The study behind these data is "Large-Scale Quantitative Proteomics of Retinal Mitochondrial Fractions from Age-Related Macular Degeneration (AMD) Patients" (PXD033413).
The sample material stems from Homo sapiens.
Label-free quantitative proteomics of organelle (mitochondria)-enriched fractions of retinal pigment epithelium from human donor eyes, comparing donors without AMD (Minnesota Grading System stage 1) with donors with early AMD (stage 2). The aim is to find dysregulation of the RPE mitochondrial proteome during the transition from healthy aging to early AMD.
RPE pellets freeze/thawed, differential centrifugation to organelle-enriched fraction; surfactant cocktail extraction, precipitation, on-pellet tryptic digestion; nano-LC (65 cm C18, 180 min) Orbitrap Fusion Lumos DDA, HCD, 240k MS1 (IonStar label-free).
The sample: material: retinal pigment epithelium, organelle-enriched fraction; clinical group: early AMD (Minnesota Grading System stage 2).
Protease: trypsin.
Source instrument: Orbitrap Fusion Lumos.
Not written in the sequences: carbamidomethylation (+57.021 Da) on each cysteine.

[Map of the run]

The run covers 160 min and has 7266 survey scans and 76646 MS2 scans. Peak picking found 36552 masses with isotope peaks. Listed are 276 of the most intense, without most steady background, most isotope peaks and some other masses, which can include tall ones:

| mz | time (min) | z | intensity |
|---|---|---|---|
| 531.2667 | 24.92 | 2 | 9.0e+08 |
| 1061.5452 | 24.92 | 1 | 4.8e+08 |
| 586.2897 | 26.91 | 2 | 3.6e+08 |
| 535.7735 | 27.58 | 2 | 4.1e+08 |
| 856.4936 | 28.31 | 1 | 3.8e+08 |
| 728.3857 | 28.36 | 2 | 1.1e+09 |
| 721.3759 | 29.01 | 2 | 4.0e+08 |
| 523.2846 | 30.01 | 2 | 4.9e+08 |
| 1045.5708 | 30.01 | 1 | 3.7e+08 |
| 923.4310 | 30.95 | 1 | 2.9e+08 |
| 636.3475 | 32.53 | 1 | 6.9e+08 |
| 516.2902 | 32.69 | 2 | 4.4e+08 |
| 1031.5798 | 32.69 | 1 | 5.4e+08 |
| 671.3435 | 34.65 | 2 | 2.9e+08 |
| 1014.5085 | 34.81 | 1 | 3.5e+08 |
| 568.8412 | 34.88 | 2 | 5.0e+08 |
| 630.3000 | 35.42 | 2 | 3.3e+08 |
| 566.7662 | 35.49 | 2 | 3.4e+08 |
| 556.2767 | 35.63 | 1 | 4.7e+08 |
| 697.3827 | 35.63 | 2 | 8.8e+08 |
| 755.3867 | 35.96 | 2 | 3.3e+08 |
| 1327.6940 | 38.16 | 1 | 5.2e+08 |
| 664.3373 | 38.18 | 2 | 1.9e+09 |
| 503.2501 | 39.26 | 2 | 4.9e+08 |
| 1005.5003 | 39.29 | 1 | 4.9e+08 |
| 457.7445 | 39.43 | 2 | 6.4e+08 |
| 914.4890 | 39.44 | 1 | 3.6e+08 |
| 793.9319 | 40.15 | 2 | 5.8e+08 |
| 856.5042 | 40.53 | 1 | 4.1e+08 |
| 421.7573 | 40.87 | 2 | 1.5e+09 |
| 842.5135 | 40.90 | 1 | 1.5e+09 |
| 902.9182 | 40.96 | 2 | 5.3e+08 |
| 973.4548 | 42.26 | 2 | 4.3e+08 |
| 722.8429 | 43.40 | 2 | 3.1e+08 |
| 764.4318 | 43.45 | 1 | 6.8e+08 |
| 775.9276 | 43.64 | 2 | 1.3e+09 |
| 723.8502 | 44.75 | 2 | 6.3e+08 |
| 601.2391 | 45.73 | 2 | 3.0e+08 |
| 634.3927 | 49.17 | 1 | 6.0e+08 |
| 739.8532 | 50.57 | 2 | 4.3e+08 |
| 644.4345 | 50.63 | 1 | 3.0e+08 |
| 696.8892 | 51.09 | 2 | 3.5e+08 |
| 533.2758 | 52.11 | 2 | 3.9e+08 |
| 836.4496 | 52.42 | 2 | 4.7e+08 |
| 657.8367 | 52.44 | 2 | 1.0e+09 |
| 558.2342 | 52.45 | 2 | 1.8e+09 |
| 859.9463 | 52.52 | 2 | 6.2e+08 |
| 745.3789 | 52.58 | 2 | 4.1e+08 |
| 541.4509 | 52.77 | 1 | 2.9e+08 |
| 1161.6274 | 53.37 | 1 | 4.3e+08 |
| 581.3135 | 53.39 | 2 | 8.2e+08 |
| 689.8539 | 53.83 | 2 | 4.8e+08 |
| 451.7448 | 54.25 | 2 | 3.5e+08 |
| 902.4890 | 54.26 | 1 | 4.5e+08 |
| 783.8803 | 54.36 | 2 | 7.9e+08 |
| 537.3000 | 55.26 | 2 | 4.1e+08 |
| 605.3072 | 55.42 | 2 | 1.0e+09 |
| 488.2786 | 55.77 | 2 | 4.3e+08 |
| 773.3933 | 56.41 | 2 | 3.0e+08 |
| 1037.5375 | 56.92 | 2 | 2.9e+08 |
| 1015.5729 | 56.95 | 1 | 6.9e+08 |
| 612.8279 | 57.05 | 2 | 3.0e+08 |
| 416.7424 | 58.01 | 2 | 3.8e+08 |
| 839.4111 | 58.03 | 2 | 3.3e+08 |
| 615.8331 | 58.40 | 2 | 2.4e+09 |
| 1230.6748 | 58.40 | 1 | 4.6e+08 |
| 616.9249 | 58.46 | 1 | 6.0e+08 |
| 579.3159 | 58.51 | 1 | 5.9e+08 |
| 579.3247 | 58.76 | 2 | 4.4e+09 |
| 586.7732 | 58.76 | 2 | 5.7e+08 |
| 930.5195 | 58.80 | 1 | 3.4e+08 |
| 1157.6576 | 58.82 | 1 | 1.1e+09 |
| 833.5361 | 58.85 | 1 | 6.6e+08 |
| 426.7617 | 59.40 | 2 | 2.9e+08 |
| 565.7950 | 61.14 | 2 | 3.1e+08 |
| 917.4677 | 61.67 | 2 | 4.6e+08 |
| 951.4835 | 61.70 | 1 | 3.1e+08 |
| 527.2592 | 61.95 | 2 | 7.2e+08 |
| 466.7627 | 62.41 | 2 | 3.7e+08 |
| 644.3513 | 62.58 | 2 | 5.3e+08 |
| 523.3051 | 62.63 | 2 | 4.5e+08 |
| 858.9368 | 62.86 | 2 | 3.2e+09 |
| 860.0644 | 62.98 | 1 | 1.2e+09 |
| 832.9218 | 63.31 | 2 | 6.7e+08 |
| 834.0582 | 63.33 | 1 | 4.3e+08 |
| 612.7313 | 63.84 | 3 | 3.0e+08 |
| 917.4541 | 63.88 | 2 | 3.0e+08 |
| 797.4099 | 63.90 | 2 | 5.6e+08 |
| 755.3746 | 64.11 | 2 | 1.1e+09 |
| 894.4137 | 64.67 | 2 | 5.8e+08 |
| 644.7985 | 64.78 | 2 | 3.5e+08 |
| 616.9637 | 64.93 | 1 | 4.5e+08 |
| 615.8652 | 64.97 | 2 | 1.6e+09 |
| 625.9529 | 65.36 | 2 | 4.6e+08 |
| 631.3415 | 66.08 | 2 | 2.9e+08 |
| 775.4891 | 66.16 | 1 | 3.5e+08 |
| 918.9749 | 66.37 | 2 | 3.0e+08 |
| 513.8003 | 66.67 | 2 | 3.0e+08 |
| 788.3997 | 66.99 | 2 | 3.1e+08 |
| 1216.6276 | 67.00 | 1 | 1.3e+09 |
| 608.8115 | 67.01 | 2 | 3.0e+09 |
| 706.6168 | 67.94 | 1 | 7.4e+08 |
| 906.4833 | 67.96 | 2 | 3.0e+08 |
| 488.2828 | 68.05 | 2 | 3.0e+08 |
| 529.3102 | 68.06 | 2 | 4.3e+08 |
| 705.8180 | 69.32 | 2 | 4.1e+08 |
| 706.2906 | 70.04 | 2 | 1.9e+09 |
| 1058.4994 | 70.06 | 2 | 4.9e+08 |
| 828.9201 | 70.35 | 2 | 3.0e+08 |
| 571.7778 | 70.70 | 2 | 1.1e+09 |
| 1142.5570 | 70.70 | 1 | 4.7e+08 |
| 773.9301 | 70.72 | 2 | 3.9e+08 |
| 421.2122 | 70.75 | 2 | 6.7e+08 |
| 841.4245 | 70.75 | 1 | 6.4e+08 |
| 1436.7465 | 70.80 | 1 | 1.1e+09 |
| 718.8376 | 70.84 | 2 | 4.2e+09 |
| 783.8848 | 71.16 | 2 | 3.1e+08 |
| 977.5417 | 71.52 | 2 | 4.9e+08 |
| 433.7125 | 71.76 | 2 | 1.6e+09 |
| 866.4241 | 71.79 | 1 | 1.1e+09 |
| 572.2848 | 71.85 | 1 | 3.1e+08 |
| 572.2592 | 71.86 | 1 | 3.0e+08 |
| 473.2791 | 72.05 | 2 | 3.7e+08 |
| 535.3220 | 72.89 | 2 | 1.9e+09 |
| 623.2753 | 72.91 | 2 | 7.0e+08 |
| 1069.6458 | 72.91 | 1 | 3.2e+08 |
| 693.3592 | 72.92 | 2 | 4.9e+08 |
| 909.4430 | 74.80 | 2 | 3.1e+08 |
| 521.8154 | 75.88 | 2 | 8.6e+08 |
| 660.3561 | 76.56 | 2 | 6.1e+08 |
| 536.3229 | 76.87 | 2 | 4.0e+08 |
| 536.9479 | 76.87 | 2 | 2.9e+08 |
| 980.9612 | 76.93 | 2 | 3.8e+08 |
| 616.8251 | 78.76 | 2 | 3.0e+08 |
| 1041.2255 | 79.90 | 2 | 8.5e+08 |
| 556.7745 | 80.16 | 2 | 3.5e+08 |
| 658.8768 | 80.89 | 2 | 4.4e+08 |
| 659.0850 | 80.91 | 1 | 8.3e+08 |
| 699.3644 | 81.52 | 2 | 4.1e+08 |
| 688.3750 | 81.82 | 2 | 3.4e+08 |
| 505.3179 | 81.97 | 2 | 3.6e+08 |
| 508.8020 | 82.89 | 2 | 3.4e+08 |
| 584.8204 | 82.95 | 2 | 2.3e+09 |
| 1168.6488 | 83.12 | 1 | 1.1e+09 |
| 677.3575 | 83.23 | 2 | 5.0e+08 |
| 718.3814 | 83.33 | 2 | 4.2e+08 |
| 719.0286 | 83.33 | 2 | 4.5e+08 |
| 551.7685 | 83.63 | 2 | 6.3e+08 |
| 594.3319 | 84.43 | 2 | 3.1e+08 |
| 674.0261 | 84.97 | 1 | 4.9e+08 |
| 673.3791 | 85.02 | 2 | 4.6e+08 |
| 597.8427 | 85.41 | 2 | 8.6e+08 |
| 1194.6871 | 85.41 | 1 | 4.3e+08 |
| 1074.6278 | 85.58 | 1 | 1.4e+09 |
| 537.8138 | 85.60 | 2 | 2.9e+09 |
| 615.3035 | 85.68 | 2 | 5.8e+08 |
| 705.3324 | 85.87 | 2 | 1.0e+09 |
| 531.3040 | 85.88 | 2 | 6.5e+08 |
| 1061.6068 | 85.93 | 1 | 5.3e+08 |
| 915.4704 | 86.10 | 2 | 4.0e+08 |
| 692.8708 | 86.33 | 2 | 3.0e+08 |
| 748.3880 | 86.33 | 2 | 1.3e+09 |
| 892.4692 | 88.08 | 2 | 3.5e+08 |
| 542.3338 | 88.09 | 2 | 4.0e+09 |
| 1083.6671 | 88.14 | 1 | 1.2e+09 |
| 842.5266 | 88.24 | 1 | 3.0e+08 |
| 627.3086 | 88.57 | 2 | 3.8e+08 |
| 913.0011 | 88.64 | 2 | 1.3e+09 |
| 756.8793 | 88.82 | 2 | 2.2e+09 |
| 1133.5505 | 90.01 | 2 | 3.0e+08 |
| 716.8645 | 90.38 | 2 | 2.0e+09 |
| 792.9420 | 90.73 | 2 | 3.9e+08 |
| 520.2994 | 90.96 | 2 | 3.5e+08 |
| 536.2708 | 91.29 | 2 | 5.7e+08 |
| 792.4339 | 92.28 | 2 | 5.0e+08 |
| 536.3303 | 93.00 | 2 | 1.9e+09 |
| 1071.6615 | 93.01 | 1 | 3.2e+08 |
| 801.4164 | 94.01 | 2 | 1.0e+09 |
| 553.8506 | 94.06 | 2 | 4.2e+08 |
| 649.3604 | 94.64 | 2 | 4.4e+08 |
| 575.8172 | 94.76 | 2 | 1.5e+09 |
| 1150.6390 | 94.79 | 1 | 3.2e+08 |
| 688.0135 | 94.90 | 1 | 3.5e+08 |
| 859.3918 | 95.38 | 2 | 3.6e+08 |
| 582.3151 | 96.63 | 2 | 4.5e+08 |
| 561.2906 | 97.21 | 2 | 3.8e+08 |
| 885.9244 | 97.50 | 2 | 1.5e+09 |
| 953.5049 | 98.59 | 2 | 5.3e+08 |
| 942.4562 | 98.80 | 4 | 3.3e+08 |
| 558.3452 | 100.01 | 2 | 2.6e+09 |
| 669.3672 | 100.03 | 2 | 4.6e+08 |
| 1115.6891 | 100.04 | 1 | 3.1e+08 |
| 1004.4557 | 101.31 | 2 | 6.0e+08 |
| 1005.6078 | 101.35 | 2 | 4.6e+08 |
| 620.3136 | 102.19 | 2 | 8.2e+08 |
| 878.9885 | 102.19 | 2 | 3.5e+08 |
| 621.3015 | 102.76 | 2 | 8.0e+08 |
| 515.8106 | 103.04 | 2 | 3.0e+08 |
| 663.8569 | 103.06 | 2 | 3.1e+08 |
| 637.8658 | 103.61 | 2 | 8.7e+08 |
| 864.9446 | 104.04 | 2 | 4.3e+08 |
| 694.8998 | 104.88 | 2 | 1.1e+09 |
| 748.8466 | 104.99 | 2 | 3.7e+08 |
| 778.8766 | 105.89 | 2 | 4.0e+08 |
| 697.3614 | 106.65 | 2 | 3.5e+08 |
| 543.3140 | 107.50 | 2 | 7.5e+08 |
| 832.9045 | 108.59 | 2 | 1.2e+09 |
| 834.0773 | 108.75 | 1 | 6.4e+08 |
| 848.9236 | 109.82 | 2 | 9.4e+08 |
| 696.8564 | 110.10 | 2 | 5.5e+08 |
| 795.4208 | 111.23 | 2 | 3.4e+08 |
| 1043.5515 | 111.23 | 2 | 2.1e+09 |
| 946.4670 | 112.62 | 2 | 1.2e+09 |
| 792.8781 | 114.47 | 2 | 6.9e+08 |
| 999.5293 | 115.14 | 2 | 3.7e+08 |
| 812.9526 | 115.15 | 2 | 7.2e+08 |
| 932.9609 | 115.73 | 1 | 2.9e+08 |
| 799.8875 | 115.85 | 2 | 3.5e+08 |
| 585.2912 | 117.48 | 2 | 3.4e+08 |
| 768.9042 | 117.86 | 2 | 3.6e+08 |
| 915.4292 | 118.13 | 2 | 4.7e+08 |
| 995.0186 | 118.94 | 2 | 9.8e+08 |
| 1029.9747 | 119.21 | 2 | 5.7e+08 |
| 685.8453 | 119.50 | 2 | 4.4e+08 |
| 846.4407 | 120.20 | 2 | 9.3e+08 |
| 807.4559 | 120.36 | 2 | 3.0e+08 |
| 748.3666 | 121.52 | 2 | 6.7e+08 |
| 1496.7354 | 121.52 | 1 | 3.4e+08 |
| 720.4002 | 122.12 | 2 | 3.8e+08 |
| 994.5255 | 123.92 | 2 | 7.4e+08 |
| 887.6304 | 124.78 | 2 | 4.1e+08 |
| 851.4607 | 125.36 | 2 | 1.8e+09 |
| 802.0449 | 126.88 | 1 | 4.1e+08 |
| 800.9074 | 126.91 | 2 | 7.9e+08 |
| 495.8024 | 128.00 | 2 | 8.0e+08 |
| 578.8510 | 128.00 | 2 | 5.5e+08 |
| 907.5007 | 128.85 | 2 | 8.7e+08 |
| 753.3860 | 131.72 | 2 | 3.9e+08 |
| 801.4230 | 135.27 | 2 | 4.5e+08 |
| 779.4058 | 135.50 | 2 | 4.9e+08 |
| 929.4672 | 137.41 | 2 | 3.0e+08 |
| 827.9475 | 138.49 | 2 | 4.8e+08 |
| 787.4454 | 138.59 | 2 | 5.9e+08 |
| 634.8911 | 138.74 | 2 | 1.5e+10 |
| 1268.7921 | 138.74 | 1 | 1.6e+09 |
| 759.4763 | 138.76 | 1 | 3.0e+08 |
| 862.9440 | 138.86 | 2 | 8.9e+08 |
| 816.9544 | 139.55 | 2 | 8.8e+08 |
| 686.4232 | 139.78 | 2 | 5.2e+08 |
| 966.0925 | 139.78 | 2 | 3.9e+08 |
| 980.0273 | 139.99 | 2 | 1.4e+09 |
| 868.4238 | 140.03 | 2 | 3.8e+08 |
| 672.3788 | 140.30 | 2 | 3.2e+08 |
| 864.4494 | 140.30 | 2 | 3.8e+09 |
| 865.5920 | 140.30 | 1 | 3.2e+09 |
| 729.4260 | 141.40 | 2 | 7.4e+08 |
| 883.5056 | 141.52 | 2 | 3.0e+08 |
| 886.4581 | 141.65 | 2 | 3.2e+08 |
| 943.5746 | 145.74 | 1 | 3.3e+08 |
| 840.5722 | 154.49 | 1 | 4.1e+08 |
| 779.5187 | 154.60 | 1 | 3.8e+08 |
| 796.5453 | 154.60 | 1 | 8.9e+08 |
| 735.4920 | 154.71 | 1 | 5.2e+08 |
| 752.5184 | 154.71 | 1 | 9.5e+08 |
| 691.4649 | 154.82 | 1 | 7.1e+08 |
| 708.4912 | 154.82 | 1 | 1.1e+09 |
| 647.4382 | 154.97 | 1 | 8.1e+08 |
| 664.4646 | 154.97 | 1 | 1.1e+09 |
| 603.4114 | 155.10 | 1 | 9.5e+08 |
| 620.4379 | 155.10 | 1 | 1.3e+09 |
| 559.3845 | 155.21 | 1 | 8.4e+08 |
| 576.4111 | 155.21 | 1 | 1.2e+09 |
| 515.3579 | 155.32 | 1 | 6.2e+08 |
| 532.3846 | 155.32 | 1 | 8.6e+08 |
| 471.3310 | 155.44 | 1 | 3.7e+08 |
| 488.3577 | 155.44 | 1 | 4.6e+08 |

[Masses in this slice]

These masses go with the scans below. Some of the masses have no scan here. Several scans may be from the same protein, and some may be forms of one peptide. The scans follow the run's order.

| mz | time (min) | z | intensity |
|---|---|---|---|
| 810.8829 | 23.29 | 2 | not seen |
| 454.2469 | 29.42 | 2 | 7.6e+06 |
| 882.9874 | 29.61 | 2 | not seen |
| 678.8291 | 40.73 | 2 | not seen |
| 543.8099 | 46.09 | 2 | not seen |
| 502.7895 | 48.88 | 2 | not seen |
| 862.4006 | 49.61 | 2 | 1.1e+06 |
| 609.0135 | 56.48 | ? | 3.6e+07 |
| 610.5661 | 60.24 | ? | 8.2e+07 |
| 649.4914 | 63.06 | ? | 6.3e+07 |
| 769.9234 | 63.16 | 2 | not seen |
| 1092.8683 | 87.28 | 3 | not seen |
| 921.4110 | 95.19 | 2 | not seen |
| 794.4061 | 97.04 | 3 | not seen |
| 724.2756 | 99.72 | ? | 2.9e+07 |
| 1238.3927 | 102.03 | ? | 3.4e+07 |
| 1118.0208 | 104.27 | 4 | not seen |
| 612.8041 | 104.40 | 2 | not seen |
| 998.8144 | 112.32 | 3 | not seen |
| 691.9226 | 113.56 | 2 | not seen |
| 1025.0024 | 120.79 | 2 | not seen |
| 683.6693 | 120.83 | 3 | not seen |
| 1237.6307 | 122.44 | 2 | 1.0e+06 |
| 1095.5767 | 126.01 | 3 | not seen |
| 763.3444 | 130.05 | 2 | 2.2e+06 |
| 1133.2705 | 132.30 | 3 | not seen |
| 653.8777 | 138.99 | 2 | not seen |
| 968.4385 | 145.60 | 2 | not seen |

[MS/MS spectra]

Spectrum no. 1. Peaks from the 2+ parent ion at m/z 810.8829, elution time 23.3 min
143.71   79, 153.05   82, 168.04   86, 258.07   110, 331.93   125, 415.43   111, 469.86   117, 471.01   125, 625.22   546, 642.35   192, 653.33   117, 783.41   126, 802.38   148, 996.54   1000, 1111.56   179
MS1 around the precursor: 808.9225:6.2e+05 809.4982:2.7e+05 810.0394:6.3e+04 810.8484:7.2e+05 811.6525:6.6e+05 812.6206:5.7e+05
Proposed peptide: GEEGHDPKEPEQLR
Confidence: 90%
Source protein: Heterogeneous nuclear ribonucleoprotein A3 (HNRNPA3, P51991)
Fragment matches:
- 625.22: b6
- 642.35: y5
- 653.33: y11^2+
- 802.38: p-NH3^2+
- 996.54: y8
- 1111.56: y9

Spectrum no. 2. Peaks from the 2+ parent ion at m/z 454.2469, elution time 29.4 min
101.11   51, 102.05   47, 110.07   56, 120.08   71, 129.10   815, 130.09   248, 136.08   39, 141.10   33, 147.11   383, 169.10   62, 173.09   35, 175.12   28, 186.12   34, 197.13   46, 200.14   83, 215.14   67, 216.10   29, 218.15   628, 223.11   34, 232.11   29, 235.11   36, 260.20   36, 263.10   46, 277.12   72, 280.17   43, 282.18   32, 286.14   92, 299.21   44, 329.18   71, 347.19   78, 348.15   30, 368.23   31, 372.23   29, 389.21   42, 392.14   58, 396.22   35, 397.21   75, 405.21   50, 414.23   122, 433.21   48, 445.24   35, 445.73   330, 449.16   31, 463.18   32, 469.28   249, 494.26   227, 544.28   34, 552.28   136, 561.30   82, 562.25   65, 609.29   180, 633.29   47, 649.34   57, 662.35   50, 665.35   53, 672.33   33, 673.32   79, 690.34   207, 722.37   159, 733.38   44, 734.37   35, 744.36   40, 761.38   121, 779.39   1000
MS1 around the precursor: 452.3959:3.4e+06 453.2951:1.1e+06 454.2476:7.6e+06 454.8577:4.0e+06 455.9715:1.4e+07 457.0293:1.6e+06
Proposed peptide: KGLDFEAK
Confidence: 99%
Source protein: Cadherin-3 (CDH3, P22223) (or a close relative)
Fragment matches:
- 101.11: a1
- 102.05: imm. E
- 120.08: imm. F
- 129.10: y1-H2O
- 130.09: y1-NH3
- 147.11: y1
- 169.10: b2-NH3
- 186.12: b2
- 200.14: y2-H2O
- 218.15: y2
- 235.11: internal-DF-CO
- 263.10: internal-DF
- 277.12: internal-FE
- 282.18: b3-NH3
- 286.14: internal-GLD
- 299.21: b3
- 329.18: y3-H2O
- 347.19: y3
- 348.15: internal-FEA
- 392.14: internal-DFE
- 396.22: b4-H2O
- 397.21: b4-NH3
- 414.23: b4
- 433.21: internal-GLDF
- 445.24: p-H2O^2+
- 445.73: p-NH3^2+
- 463.18: internal-DFEA
- 494.26: y4
- 544.28: b5-NH3
- 561.30: b5
- 609.29: y5
- 662.35: a6
- 672.33: b6-H2O
- 673.32: b6-NH3
- 690.34: b6
- 722.37: y6
- 744.36: b7-NH3
- 761.38: b7
- 779.39: y7

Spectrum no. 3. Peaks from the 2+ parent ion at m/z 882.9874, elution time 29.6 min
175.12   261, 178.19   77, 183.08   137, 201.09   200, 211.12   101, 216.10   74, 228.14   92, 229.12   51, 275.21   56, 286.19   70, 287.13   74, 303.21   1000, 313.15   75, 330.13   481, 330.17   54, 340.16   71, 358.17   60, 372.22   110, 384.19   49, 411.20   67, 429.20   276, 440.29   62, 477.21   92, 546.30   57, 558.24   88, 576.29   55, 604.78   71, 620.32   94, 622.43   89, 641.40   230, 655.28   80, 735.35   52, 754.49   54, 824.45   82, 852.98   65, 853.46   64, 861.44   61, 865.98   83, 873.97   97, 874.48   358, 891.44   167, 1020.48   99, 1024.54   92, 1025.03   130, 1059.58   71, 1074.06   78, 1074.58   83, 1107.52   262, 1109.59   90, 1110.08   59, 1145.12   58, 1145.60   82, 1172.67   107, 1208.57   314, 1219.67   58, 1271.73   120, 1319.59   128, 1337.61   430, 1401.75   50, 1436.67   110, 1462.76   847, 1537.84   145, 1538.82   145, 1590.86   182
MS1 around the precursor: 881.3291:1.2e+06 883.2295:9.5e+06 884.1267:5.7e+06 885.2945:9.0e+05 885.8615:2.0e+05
Proposed peptide: ARHEVLLISAEQDKR
Confidence: 99%
Source protein: Vigilin (HDLBP, Q00341)
Fragment matches:
- 175.12: y1
- 183.08: internal-AE-H2O
- 201.09: internal-AE
- 211.12: b2-NH3
- 228.14: b2
- 229.12: internal-EV
- 286.19: y2-NH3
- 303.21: y2
- 546.30: y4
- 576.29: b5-NH3
- 874.48: p-NH3^2+
- 1059.58: y9
- 1172.67: y10
- 1219.67: b11
- 1271.73: y11
- 1462.76: b13
- 1537.84: y13
- 1590.86: b14

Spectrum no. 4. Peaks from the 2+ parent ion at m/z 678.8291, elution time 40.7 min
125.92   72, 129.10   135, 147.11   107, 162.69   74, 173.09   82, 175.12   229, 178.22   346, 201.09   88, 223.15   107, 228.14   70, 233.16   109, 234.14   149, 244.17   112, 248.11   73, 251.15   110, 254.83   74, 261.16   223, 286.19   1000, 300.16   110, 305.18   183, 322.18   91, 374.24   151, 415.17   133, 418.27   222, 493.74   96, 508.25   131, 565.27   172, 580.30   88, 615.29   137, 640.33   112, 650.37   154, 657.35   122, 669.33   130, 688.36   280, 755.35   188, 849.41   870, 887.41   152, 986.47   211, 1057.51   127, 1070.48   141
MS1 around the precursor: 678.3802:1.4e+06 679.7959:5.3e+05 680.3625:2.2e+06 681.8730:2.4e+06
Proposed peptide: DALAHPYLDEGR
Confidence: 90%
Source protein: Serine/threonine-protein kinase NLK (NLK, Q9UBE8)
Fragment matches:
- 175.12: y1
- 300.16: b3
- 493.74: y8^2+
- 508.25: b5
- 849.41: y7
- 986.47: y8
- 1057.51: y9

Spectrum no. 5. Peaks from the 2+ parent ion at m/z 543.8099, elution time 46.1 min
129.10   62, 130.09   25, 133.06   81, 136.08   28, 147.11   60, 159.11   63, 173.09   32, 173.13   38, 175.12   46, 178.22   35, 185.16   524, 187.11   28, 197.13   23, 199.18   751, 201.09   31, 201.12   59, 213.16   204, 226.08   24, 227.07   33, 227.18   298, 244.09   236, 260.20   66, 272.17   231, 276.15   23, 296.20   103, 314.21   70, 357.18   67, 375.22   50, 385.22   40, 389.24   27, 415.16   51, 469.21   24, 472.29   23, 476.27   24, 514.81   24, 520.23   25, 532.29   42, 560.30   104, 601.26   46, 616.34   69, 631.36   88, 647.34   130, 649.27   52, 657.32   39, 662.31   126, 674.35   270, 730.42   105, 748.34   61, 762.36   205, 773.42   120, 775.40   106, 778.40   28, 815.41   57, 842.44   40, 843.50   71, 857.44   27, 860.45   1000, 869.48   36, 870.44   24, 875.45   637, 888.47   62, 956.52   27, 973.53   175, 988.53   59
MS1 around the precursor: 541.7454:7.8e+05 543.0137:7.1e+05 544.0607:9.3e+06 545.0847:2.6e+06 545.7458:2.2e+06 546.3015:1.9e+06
Proposed peptide: ILSVNGQDLK
Confidence: 99%
Source protein: Synaptojanin-2-binding protein (SYNJ2BP, P57105)
Fragment matches:
- 129.10: y1-H2O
- 130.09: y1-NH3
- 147.11: y1
- 159.11: internal-SV-CO
- 173.13: internal-LS-CO
- 187.11: internal-SV
- 199.18: a2
- 201.12: internal-LS
- 227.18: b2
- 244.09: internal-QD
- 260.20: y2
- 296.20: b3-H2O
- 314.21: b3
- 357.18: internal-QDL
- 375.22: y3
- 415.16: internal-NGQD
- 560.30: y5
- 657.32: y6-NH3
- 674.35: y6
- 773.42: y7
- 842.44: y8-H2O
- 860.45: y8
- 973.53: y9

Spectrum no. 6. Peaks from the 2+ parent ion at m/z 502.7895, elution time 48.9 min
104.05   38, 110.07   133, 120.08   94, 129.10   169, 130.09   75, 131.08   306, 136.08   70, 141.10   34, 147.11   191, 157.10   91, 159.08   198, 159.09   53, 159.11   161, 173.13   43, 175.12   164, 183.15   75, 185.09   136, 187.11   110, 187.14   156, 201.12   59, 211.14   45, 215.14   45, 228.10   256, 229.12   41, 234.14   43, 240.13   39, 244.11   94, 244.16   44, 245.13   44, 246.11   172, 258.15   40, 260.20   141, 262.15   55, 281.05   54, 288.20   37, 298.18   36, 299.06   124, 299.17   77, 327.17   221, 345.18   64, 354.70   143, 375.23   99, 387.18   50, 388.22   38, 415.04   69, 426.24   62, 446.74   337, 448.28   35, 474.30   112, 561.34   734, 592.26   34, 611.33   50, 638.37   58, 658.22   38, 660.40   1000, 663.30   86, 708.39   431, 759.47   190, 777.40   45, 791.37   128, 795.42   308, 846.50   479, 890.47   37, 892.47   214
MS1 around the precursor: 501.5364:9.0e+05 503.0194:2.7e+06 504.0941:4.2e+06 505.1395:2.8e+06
Proposed peptide: SASVVSVISR
Confidence: 99%
Source protein: Dolichyl-diphosphooligosaccharide--protein glycosyltransferase subunit DAD1 (DAD1, P61803)
Fragment matches:
- 131.08: a2
- 159.08: b2
- 159.11: internal-SV-CO
- 173.13: internal-IS-CO
- 175.12: y1
- 187.11: internal-SV
- 201.12: internal-IS
- 228.10: b3-H2O
- 240.13: internal-ASV-H2O
- 245.13: y2-NH3
- 246.11: b3
- 258.15: internal-ASV
- 262.15: y2
- 327.17: b4-H2O
- 345.18: b4
- 375.23: y3
- 426.24: b5-H2O
- 474.30: y4
- 561.34: y5
- 660.40: y6
- 759.47: y7
- 846.50: y8
Another precursor seems to contribute: IPSPYTLSK, 2+, precursor 503.28. Ions: y1 147.11, b2 211.14, y2 234.14, b3 298.18, y4 448.28, y6 708.39, y7 795.42, y8 892.47

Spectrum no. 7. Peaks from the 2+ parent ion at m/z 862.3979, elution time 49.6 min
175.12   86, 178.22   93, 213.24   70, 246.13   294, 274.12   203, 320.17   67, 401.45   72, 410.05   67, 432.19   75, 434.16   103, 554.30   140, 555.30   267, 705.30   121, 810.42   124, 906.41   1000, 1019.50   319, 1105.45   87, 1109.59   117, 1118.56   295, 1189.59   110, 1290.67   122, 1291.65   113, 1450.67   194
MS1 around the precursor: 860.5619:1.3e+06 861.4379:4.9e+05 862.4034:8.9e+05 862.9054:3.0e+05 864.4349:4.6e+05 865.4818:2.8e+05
Proposed peptide: CICTAVIPAQSTCSR
Confidence: 99%
Source protein: Noelin-2 (OLFM2, O95897)
Fragment matches:
- 175.12: y1
- 246.13: a2
- 274.12: b2
- 432.19: internal-CTAV
- 434.16: b3
- 705.30: b6
- 906.41: y8
- 1019.50: y9
- 1118.56: y10
- 1189.59: y11
- 1290.67: y12
- 1450.67: y13

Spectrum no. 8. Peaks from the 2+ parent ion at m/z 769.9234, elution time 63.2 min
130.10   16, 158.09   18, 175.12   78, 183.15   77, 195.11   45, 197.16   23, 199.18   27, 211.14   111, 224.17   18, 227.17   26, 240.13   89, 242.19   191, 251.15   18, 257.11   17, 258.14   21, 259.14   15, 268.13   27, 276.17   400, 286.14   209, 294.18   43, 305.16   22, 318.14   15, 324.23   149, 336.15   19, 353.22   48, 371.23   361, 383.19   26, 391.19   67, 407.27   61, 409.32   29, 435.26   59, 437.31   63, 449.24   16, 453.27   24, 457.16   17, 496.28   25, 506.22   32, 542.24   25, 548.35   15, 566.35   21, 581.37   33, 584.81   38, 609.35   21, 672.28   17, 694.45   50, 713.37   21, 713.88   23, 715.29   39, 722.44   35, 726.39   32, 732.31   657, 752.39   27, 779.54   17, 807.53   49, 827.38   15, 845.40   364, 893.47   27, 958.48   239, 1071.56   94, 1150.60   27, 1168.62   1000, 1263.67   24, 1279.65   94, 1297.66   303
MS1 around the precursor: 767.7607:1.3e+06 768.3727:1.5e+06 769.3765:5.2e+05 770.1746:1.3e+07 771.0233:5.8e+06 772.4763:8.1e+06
Proposed peptide: IKEPLLLPEDDTR
Confidence: 99%
Source protein: Cadherin-3 (CDH3, P22223)
Fragment matches:
- 158.09: y1-NH3
- 175.12: y1
- 183.15: internal-PL-CO
- 199.18: internal-LL-CO
- 211.14: internal-PL
- 224.17: b2-H2O
- 227.17: internal-LL
- 240.13: internal-KE-H2O
- 242.19: b2
- 258.14: internal-KE
- 259.14: y2-NH3
- 276.17: y2
- 324.23: internal-PLL
- 353.22: b3-H2O
- 371.23: b3
- 391.19: y3
- 437.31: internal-PLLL
- 453.27: internal-EPLL
- 457.16: internal-PEDD
- 506.22: y4
- 581.37: b5
- 584.81: y10^2+
- 694.45: b6
- 713.37: y12^2+
- 715.29: y6-NH3
- 732.31: y6
- 779.54: a7
- 807.53: b7
- 827.38: y7-H2O
- 845.40: y7
- 958.48: y8
- 1071.56: y9
- 1150.60: y10-H2O
- 1168.62: y10
- 1279.65: y11-H2O
- 1297.66: y11

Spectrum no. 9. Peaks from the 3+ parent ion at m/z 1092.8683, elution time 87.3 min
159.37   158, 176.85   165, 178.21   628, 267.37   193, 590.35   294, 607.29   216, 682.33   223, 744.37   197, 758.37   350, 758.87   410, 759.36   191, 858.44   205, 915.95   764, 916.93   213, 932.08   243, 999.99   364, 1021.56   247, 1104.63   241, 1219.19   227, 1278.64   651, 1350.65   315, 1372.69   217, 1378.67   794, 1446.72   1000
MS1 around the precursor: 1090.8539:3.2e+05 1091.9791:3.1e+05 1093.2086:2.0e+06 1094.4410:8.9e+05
Proposed peptide: RLNCAEISSISFHVTDPAPCSTSGVTAGLTK
Confidence: 60%
Source protein: Rab-3A-interacting protein (RAB3IP, Q96QF0), if the peptide is right
Fragment matches:
- 590.35: y6
- 758.37: b13^2+
- 758.87: b13^2+ M+1
- 858.44: b15^2+
- 915.95: b16^2+
- 999.99: b18^2+
- 1021.56: y11
- 1278.64: y13
- 1378.67: b12
- 1446.72: y15

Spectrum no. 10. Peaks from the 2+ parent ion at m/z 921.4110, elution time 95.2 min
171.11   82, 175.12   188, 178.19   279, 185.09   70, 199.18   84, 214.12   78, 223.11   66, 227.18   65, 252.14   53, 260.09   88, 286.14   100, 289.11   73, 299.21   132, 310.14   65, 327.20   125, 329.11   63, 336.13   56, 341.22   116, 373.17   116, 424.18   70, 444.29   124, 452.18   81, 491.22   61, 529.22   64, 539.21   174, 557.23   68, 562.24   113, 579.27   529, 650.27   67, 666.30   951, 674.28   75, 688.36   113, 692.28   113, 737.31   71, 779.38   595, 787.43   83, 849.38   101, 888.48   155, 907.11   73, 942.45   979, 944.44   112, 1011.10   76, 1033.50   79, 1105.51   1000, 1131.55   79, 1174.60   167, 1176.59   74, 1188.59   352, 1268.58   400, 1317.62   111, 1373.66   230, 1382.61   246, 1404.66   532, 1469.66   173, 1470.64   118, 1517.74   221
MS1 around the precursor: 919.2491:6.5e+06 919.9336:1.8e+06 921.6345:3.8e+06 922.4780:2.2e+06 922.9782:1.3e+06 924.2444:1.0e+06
Proposed peptide: LGDSSNYYYISPFCR
Confidence: 99%
Source protein: Rab-3A-interacting protein (RAB3IP, Q96QF0)
Fragment matches:
- 171.11: b2
- 175.12: y1
- 185.09: internal-SP
- 260.09: internal-GDS
- 286.14: b3
- 289.11: internal-SSN
- 373.17: b4
- 452.18: internal-SSNY
- 562.24: y4-NH3
- 579.27: y4
- 666.30: y5
- 737.31: b7
- 779.38: y6
- 942.45: y7
- 1105.51: y8
- 1268.58: y9
- 1382.61: y10
- 1469.66: y11

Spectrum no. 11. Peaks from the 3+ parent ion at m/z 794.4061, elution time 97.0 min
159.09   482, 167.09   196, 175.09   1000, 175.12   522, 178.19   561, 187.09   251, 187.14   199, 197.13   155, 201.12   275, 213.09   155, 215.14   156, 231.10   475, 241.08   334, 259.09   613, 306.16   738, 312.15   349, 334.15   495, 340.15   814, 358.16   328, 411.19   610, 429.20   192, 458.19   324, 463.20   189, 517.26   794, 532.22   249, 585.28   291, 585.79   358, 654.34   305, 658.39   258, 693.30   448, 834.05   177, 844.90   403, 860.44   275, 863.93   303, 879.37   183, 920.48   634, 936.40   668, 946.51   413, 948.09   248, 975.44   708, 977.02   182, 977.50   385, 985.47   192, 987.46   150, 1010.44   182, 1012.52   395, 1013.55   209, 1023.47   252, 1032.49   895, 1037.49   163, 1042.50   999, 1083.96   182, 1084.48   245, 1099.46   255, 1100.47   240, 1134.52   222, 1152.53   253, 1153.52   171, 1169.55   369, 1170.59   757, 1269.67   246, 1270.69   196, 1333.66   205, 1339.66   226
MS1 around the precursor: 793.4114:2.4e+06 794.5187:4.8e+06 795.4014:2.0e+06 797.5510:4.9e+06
Proposed peptide: EEVAILDDNLVKGPEELPTGN[+0.9840]K
Confidence: 85%
Source protein: Sodium/iodide cotransporter (SLC5A5, Q92911)
Fragment matches:
- 231.10: a2
- 241.08: b2-H2O
- 259.09: b2
- 340.15: b3-H2O
- 358.16: b3
- 411.19: b4-H2O
- 429.20: b4
- 458.19: internal-LDDN
- 517.26: y5
- 863.93: y16^2+
- 920.48: y17^2+
- 977.02: y18^2+
- 985.47: y9
- 1012.52: y19^2+
- 1042.50: y10
- 1170.59: y11
- 1269.67: y12

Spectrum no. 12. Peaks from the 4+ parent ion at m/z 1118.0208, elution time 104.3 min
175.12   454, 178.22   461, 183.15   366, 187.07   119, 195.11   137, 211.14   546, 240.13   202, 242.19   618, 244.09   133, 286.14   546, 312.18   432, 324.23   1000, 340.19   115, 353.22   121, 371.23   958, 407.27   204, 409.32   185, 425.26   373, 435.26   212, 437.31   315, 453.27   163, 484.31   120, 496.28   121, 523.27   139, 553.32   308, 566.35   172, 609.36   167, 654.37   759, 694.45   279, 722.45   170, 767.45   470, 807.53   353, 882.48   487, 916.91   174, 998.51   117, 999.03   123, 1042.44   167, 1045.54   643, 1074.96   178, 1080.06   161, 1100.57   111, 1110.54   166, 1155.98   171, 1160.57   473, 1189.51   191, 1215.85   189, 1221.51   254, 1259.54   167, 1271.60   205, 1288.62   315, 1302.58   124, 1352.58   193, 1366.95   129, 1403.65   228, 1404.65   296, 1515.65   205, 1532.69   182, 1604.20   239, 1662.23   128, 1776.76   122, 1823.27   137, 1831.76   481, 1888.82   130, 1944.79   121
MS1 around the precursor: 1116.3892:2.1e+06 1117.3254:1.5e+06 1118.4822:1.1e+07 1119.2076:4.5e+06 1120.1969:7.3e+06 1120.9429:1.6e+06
Compared with scan 8, the neutral mass is about 2930.22 Da heavier. Shared peaks include scan 8's b2, b3, b6, b7 and y1.
Proposed peptide: IKEPLLLPEDDTRDNVFYYGEEGGGEEDQDYDITQLHR
Confidence: 99%
Source protein: Cadherin-3 (CDH3, P22223)
Fragment matches:
- 175.12: y1
- 183.15: internal-PL-CO
- 187.07: internal-GE
- 211.14: internal-PL
- 242.19: b2
- 244.09: internal-DQ
- 312.18: y2
- 324.23: internal-PLL
- 340.19: internal-EPL
- 353.22: b3-H2O
- 371.23: b3
- 425.26: y3
- 437.31: internal-PLLL
- 453.27: internal-EPLL
- 523.27: y8^2+
- 553.32: y4
- 654.37: y5
- 694.45: b6
- 767.45: y6
- 807.53: b7
- 882.48: y7
- 916.91: y16^2+
- 998.51: b17^2+
- 1045.54: y8
- 1080.06: b18^2+
- 1155.98: y20^2+
- 1160.57: y9
- 1221.51: y31^3+
- 1271.60: y10-NH3
- 1288.62: y10
- 1366.95: y35^3+
- 1403.65: y11
- 1404.65: y11 M+1
- 1532.69: y12
- 1823.27: y31-NH3^2+
- 1831.76: y31^2+

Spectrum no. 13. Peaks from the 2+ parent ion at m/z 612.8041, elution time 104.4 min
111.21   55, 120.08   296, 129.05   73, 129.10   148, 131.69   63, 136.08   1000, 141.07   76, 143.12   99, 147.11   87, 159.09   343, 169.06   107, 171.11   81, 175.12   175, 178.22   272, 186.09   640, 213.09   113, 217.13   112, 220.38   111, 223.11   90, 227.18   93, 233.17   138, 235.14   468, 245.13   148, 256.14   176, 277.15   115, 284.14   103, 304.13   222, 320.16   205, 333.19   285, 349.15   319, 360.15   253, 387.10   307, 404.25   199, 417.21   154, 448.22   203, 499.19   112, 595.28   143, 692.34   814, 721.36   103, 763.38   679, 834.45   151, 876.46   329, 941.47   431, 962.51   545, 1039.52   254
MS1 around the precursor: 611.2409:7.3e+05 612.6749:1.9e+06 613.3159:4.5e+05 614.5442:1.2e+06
Proposed peptide: ANYLAPFDWK
Confidence: 99%
Source protein: BBSome complex member BBS4 (BBS4, Q96RK4)
Fragment matches:
- 120.08: imm. F
- 129.10: y1-H2O
- 136.08: imm. Y
- 147.11: y1
- 159.09: imm. W
- 169.06: b2-NH3
- 186.09: b2
- 277.15: internal-YL
- 333.19: y2
- 349.15: b3
- 360.15: internal-PFD
- 448.22: y3
- 595.28: y4
- 692.34: y5
- 763.38: y6
- 876.46: y7
- 1039.52: y8

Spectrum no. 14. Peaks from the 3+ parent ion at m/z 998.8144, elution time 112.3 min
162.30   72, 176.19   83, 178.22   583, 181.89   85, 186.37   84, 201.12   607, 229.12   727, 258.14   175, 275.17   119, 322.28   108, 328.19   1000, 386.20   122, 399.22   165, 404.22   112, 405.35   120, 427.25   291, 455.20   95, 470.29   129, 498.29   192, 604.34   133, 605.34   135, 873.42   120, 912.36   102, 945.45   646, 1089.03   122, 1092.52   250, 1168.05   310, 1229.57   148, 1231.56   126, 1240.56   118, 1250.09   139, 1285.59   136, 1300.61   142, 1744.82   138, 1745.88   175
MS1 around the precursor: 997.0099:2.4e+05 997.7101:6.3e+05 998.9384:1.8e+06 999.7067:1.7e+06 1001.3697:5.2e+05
Proposed peptide: DLVVAYGTTENSPVTFAHFPEDTVEQK
Confidence: 90%
Source protein: Medium-chain acyl-CoA ligase ACSF2, mitochondrial (ACSF2, Q96CM8)
Fragment matches:
- 201.12: a2
- 229.12: b2
- 258.14: y2-NH3
- 275.17: y2
- 328.19: b3
- 386.20: y3-H2O
- 404.22: y3
- 427.25: b4
- 470.29: a5
- 498.29: b5
- 604.34: y5
- 945.45: y8
- 1092.52: y9
- 1229.57: y10
- 1240.56: y22-NH3^2+
- 1300.61: y11
- 1744.82: y15

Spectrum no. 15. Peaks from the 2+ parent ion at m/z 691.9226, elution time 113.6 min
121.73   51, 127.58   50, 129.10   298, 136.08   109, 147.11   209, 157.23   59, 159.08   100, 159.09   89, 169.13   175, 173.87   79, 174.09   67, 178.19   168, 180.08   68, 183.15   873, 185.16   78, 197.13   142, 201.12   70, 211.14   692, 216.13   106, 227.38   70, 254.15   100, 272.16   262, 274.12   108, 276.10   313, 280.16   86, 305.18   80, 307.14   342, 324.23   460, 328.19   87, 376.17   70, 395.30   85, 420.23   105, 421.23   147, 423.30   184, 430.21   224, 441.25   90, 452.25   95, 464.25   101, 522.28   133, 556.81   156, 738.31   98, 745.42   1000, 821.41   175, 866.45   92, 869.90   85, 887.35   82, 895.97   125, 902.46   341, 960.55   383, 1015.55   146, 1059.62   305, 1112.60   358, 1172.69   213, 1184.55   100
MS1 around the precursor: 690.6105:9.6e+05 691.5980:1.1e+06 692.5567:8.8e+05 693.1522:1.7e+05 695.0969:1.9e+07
Proposed peptide: PILVSKPPVFTGK
Confidence: 99%
Source protein: Lipoamide acyltransferase component of branched-chain alpha-keto acid dehydrogenase complex, mitochondrial (DBT, P11182)
Fragment matches:
- 129.10: y1-H2O
- 147.11: y1
- 159.08: internal-TG
- 169.13: internal-PV-CO
- 183.15: a2
- 197.13: internal-PV
- 211.14: b2
- 216.13: internal-SK
- 305.18: y3
- 324.23: b3
- 395.30: a4
- 423.30: b4
- 441.25: internal-PPVF
- 452.25: y4
- 745.42: y7
- 960.55: y9
- 1059.62: y10
- 1172.69: y11

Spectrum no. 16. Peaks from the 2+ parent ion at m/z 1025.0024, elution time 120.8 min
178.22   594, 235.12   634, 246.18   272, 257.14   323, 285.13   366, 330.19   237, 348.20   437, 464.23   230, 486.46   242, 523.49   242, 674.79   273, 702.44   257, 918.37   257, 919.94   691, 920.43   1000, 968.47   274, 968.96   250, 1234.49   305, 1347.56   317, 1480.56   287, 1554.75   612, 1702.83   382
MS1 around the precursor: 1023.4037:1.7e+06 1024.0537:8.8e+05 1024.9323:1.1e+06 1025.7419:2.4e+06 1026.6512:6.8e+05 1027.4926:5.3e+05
Proposed peptide: IPHFGYCDEIDLTELVK
Confidence: 90%
Source protein: Lipoamide acyltransferase component of branched-chain alpha-keto acid dehydrogenase complex, mitochondrial (DBT, P11182)
Fragment matches:
- 246.18: y2
- 330.19: b3-H2O
- 348.20: b3
- 702.44: y6
- 919.94: y15^2+
- 920.43: y15^2+ M+1
- 968.47: y16^2+
- 1347.56: b11
- 1554.75: y13

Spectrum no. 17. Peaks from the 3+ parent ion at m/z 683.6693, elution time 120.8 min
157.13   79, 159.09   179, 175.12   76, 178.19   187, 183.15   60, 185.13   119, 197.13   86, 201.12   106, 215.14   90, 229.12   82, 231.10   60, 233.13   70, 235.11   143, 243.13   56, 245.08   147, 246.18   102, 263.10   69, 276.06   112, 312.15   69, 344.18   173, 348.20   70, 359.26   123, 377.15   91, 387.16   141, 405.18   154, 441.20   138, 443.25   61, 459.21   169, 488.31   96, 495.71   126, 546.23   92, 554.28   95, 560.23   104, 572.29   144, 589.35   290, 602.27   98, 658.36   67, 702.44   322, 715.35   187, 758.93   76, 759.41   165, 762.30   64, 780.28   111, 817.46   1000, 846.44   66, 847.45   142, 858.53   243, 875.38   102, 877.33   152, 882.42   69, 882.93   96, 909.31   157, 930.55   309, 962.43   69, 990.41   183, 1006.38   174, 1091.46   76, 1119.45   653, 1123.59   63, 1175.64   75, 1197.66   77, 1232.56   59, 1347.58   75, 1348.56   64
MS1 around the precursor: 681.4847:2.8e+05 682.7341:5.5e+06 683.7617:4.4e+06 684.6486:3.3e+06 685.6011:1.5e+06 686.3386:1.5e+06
The same neutral mass as scan 16, at another charge and at about the same time. Recurring here: that scan's b3, b11, y2 and y6.
Proposed peptide: IPHFGYCDEIDLTELVK
Confidence: 99%
Source protein: Lipoamide acyltransferase component of branched-chain alpha-keto acid dehydrogenase complex, mitochondrial (DBT, P11182)
Fragment matches:
- 183.15: a2
- 197.13: internal-LT-H2O
- 201.12: internal-ID-CO
- 215.14: internal-LT
- 229.12: internal-ID
- 231.10: internal-TE
- 243.13: internal-EI
- 245.08: internal-DE
- 246.18: y2
- 276.06: internal-CD
- 344.18: internal-LTE
- 348.20: b3
- 359.26: y3
- 443.25: internal-IDLT
- 459.21: internal-DLTE
- 488.31: y4
- 495.71: b8^2+
- 560.23: b9^2+
- 589.35: y5
- 602.27: internal-PHFGY
- 702.44: y6
- 715.35: b6
- 762.30: internal-PHFGYC
- 817.46: y7
- 875.38: b7
- 930.55: y8
- 990.41: b8
- 1091.46: a9
- 1119.45: b9
- 1232.56: b10
- 1347.58: b11

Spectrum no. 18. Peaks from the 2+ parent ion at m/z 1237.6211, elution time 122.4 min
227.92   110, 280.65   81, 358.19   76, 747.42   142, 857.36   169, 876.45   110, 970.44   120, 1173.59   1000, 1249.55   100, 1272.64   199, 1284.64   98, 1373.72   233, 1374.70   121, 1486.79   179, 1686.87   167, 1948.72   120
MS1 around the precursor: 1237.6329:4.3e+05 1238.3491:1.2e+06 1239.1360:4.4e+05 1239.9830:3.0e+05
Proposed peptide: TDSDQQISILTVPAEEPGTFAVR
Confidence: 90%
Source protein: Rab proteins geranylgeranyltransferase component A 1 (CHM, P24386)
Fragment matches:
- 747.42: y7
- 857.36: b8-H2O
- 876.45: y8
- 970.44: b9-H2O
- 1173.59: y11
- 1272.64: y12
- 1284.64: b12-NH3
- 1373.72: y13
- 1486.79: y14
- 1686.87: y16

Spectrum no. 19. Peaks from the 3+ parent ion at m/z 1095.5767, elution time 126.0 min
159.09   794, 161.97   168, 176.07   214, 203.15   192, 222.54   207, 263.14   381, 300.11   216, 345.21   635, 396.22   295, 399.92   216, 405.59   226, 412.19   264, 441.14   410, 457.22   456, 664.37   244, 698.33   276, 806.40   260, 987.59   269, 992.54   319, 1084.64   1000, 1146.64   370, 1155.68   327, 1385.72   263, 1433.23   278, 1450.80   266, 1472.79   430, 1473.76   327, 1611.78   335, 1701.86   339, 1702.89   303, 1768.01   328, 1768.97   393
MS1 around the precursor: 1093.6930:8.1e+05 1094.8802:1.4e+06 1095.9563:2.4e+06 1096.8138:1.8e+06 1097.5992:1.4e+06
Proposed peptide: AGAWASEAYSPQGLKPVVSTEAPPIIFATPTK
Confidence: 90%
Source protein: Cytochrome c oxidase subunit 7A2-like, mitochondrial (COX7A2L, O14548)
Fragment matches:
- 159.09: imm. W
- 345.21: y3
- 396.22: internal-PQGL
- 457.22: b5
- 664.37: y6
- 987.59: y9
- 1084.64: y10
- 1155.68: y11
- 1472.79: y14
- 1768.01: y17

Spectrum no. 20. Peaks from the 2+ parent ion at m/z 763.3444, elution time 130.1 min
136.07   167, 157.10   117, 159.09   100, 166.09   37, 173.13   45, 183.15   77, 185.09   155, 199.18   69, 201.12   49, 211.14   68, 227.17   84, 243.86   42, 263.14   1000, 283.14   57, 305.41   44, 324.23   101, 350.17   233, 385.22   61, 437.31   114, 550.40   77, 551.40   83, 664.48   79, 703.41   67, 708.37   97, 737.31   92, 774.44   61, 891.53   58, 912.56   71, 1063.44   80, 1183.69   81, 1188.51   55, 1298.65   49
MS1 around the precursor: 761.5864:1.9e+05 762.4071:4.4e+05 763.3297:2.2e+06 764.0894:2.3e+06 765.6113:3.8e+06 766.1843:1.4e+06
Relative to scan 10, the neutral mass is about 316.13 Da lighter. Shared peaks include that scan's b7. Shifted by that mass: that scan's y4 to 263.14 (y2 here), y5 to 350.17 (y3 here).
Proposed peptide: LGDSSNYYYISPF
Confidence: 90%
Source protein: Rab-3A-interacting protein (RAB3IP, Q96QF0)
Fragment matches:
- 136.07: imm. Y
- 157.10: internal-SP-CO
- 166.09: y1
- 173.13: internal-IS-CO
- 185.09: internal-SP
- 201.12: internal-IS
- 263.14: y2
- 350.17: y3
- 737.31: b7
- 1063.44: b9

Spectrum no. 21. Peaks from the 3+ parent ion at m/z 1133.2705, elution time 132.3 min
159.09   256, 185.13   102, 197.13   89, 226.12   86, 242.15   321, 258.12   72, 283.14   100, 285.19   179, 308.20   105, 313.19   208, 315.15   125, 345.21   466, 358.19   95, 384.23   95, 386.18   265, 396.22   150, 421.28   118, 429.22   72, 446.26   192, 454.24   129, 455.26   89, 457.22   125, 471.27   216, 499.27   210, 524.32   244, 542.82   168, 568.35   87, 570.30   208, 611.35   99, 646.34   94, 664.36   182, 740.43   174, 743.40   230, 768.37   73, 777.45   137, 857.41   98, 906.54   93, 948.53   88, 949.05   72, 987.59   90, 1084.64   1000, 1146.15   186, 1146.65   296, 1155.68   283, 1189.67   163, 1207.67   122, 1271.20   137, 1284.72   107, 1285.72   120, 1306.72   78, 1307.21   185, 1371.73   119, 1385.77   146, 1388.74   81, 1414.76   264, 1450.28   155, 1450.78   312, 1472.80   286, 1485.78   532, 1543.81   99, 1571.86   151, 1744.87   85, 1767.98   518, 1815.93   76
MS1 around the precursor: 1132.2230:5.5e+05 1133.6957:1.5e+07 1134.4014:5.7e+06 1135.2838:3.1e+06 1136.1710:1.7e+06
Relative to scan 19, the neutral mass is about 113.08 Da heavier. The peaks in common include scan 19's y3, y6, y9, y10, y11, y14 and y17. Shifted by that mass: that scan's b5 to 570.30 (b6 here).
Proposed peptide: LAGAWASEAYSPQGLKPVVSTEAPPIIFATPTK
Confidence: 99%
Source protein: Cytochrome c oxidase subunit 7A2-like, mitochondrial (COX7A2L, O14548)
Fragment matches:
- 159.09: imm. W
- 185.13: b2
- 197.13: internal-PV
- 226.12: internal-PQ
- 242.15: b3
- 258.12: internal-AW
- 283.14: internal-PQG
- 285.19: a4
- 308.20: internal-PPI
- 313.19: b4
- 315.15: internal-GAW
- 345.21: y3
- 386.18: internal-AGAW
- 396.22: internal-PQGL
- 421.28: internal-PPII
- 446.26: y4
- 471.27: a5
- 499.27: b5
- 524.32: internal-PQGLK
- 542.82: y10^2+
- 570.30: b6
- 664.36: y6
- 768.37: b8-H2O
- 777.45: y7
- 857.41: b9
- 987.59: y9
- 1084.64: y10
- 1146.15: y22^2+
- 1146.65: y22^2+ M+1
- 1155.68: y11
- 1189.67: y23^2+
- 1271.20: y24^2+
- 1284.72: y12
- 1285.72: y12 M+1
- 1306.72: y25^2+
- 1385.77: y13
- 1414.76: y27^2+
- 1450.28: y28^2+
- 1450.78: y28^2+ M+1
- 1472.80: y14
- 1571.86: y15
- 1767.98: y17

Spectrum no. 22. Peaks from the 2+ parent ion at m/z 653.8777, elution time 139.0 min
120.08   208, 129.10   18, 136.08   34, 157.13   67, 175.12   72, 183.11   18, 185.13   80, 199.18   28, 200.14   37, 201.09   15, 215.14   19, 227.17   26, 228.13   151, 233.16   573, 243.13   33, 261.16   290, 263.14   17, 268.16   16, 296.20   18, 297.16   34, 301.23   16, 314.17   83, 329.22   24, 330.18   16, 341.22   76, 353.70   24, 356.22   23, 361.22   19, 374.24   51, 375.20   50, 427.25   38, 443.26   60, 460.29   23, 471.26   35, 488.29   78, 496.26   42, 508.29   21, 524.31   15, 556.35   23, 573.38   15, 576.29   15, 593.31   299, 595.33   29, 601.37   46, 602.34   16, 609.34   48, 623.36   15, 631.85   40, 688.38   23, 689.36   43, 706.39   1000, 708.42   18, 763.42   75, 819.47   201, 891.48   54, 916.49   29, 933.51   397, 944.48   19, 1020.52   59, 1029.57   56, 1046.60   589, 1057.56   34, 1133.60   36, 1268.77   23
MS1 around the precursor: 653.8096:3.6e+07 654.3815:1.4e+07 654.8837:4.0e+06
Proposed peptide: FILNLPTFSVR
Confidence: 99%
Source protein: Proteasome subunit beta type-2 (PSMB2, P49721)
Fragment matches:
- 120.08: imm. F
- 175.12: y1
- 199.18: internal-IL-CO
- 200.14: internal-LN-CO
- 227.17: internal-IL
- 228.13: internal-LN
- 233.16: a2
- 261.16: b2
- 341.22: internal-ILN
- 353.70: y6^2+
- 361.22: y3
- 374.24: b3
- 460.29: a4
- 471.26: b4-NH3
- 488.29: b4
- 508.29: y4
- 573.38: a5
- 601.37: b5
- 609.34: y5
- 688.38: y6-H2O
- 689.36: y6-NH3
- 706.39: y6
- 819.47: y7
- 916.49: y8-NH3
- 933.51: y8
- 1029.57: y9-NH3
- 1046.60: y9

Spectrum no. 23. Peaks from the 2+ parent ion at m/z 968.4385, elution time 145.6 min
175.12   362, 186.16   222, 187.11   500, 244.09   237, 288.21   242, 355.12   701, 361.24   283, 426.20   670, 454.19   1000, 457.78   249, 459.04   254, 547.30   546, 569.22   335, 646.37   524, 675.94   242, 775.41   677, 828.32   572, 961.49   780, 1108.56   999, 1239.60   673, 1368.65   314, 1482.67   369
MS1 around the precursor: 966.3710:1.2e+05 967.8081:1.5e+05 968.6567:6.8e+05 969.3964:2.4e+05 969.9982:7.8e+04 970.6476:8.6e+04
Proposed peptide: [-17.0265]-QQDVDQMFWEVMQLR
Confidence: 99%
Source protein: Rab-3A-interacting protein (RAB3IP, Q96QF0)
Fragment matches:
- 175.12: y1
- 244.09: internal-QD
- 288.21: y2
- 355.12: b3
- 426.20: a4
- 454.19: b4
- 547.30: y4
- 569.22: b5
- 646.37: y5
- 775.41: y6
- 828.32: b7
- 961.49: y7
- 1108.56: y8
- 1239.60: y9

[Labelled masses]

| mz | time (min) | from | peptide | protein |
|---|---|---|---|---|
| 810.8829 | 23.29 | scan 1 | GEEGHDPKEPEQLR | HNRNPA3 |
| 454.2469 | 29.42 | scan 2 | KGLDFEAK | CDH3 (or a close relative) |
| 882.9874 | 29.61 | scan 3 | ARHEVLLISAEQDKR | HDLBP |
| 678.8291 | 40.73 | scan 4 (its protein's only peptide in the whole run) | DALAHPYLDEGR | NLK (rests on one peptide) |
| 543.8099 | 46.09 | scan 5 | ILSVNGQDLK | SYNJ2BP |
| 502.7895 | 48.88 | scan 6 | SASVVSVISR | DAD1 |
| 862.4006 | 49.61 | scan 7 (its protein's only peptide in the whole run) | CICTAVIPAQSTCSR | OLFM2 (rests on one peptide) |
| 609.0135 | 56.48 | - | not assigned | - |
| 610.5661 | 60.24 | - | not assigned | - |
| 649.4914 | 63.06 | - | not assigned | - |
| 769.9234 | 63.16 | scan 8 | IKEPLLLPEDDTR | CDH3 |
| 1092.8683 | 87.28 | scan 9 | RLNCAEISSISFHVTDPAPCSTSGVTAGLTK (uncertain) | RAB3IP, if the peptide is right |
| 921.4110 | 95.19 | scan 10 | LGDSSNYYYISPFCR | RAB3IP |
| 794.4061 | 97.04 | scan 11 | EEVAILDDNLVKGPEELPTGN[+0.9840]K | SLC5A5 |
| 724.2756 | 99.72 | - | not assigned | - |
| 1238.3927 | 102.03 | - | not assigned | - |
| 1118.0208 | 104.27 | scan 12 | IKEPLLLPEDDTRDNVFYYGEEGGGEEDQDYDITQLHR | CDH3 |
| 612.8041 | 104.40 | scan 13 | ANYLAPFDWK | BBS4 |
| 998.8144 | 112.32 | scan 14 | DLVVAYGTTENSPVTFAHFPEDTVEQK | ACSF2 |
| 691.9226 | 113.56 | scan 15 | PILVSKPPVFTGK | DBT |
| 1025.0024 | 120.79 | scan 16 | IPHFGYCDEIDLTELVK | DBT |
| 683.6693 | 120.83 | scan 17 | IPHFGYCDEIDLTELVK | DBT |
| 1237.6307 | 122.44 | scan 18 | TDSDQQISILTVPAEEPGTFAVR | CHM |
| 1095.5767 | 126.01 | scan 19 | AGAWASEAYSPQGLKPVVSTEAPPIIFATPTK | COX7A2L |
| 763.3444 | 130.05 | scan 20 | LGDSSNYYYISPF | RAB3IP |
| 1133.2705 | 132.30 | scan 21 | LAGAWASEAYSPQGLKPVVSTEAPPIIFATPTK | COX7A2L |
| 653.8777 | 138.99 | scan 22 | FILNLPTFSVR | PSMB2 |
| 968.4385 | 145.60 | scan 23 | [-17.0265]-QQDVDQMFWEVMQLR | RAB3IP |

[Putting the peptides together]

- Scans 2, 8 and 12: 3 peptides of Cadherin-3 (CDH3, P22223). These scans cover residues 394-401 and 683-720 of its 829 residues. 1 of the peptides could also come from a close relative.
- Scans 10, 20 and 23: 3 peptides of Rab-3A-interacting protein (RAB3IP, Q96QF0). These scans cover residues 410-424 and 447-461 of its 476 residues. Scan 9 may belong here too.
- Scans 15, 16 and 17: 2 peptides of Lipoamide acyltransferase component of branched-chain alpha-keto acid dehydrogenase complex, mitochondrial (DBT, P11182). These scans cover residues 238-250 and 273-289 of its 482 residues.
- Scans 19 and 21: 2 peptides of Cytochrome c oxidase subunit 7A2-like, mitochondrial (COX7A2L, O14548). These scans cover residues 12-44 of its 114 residues.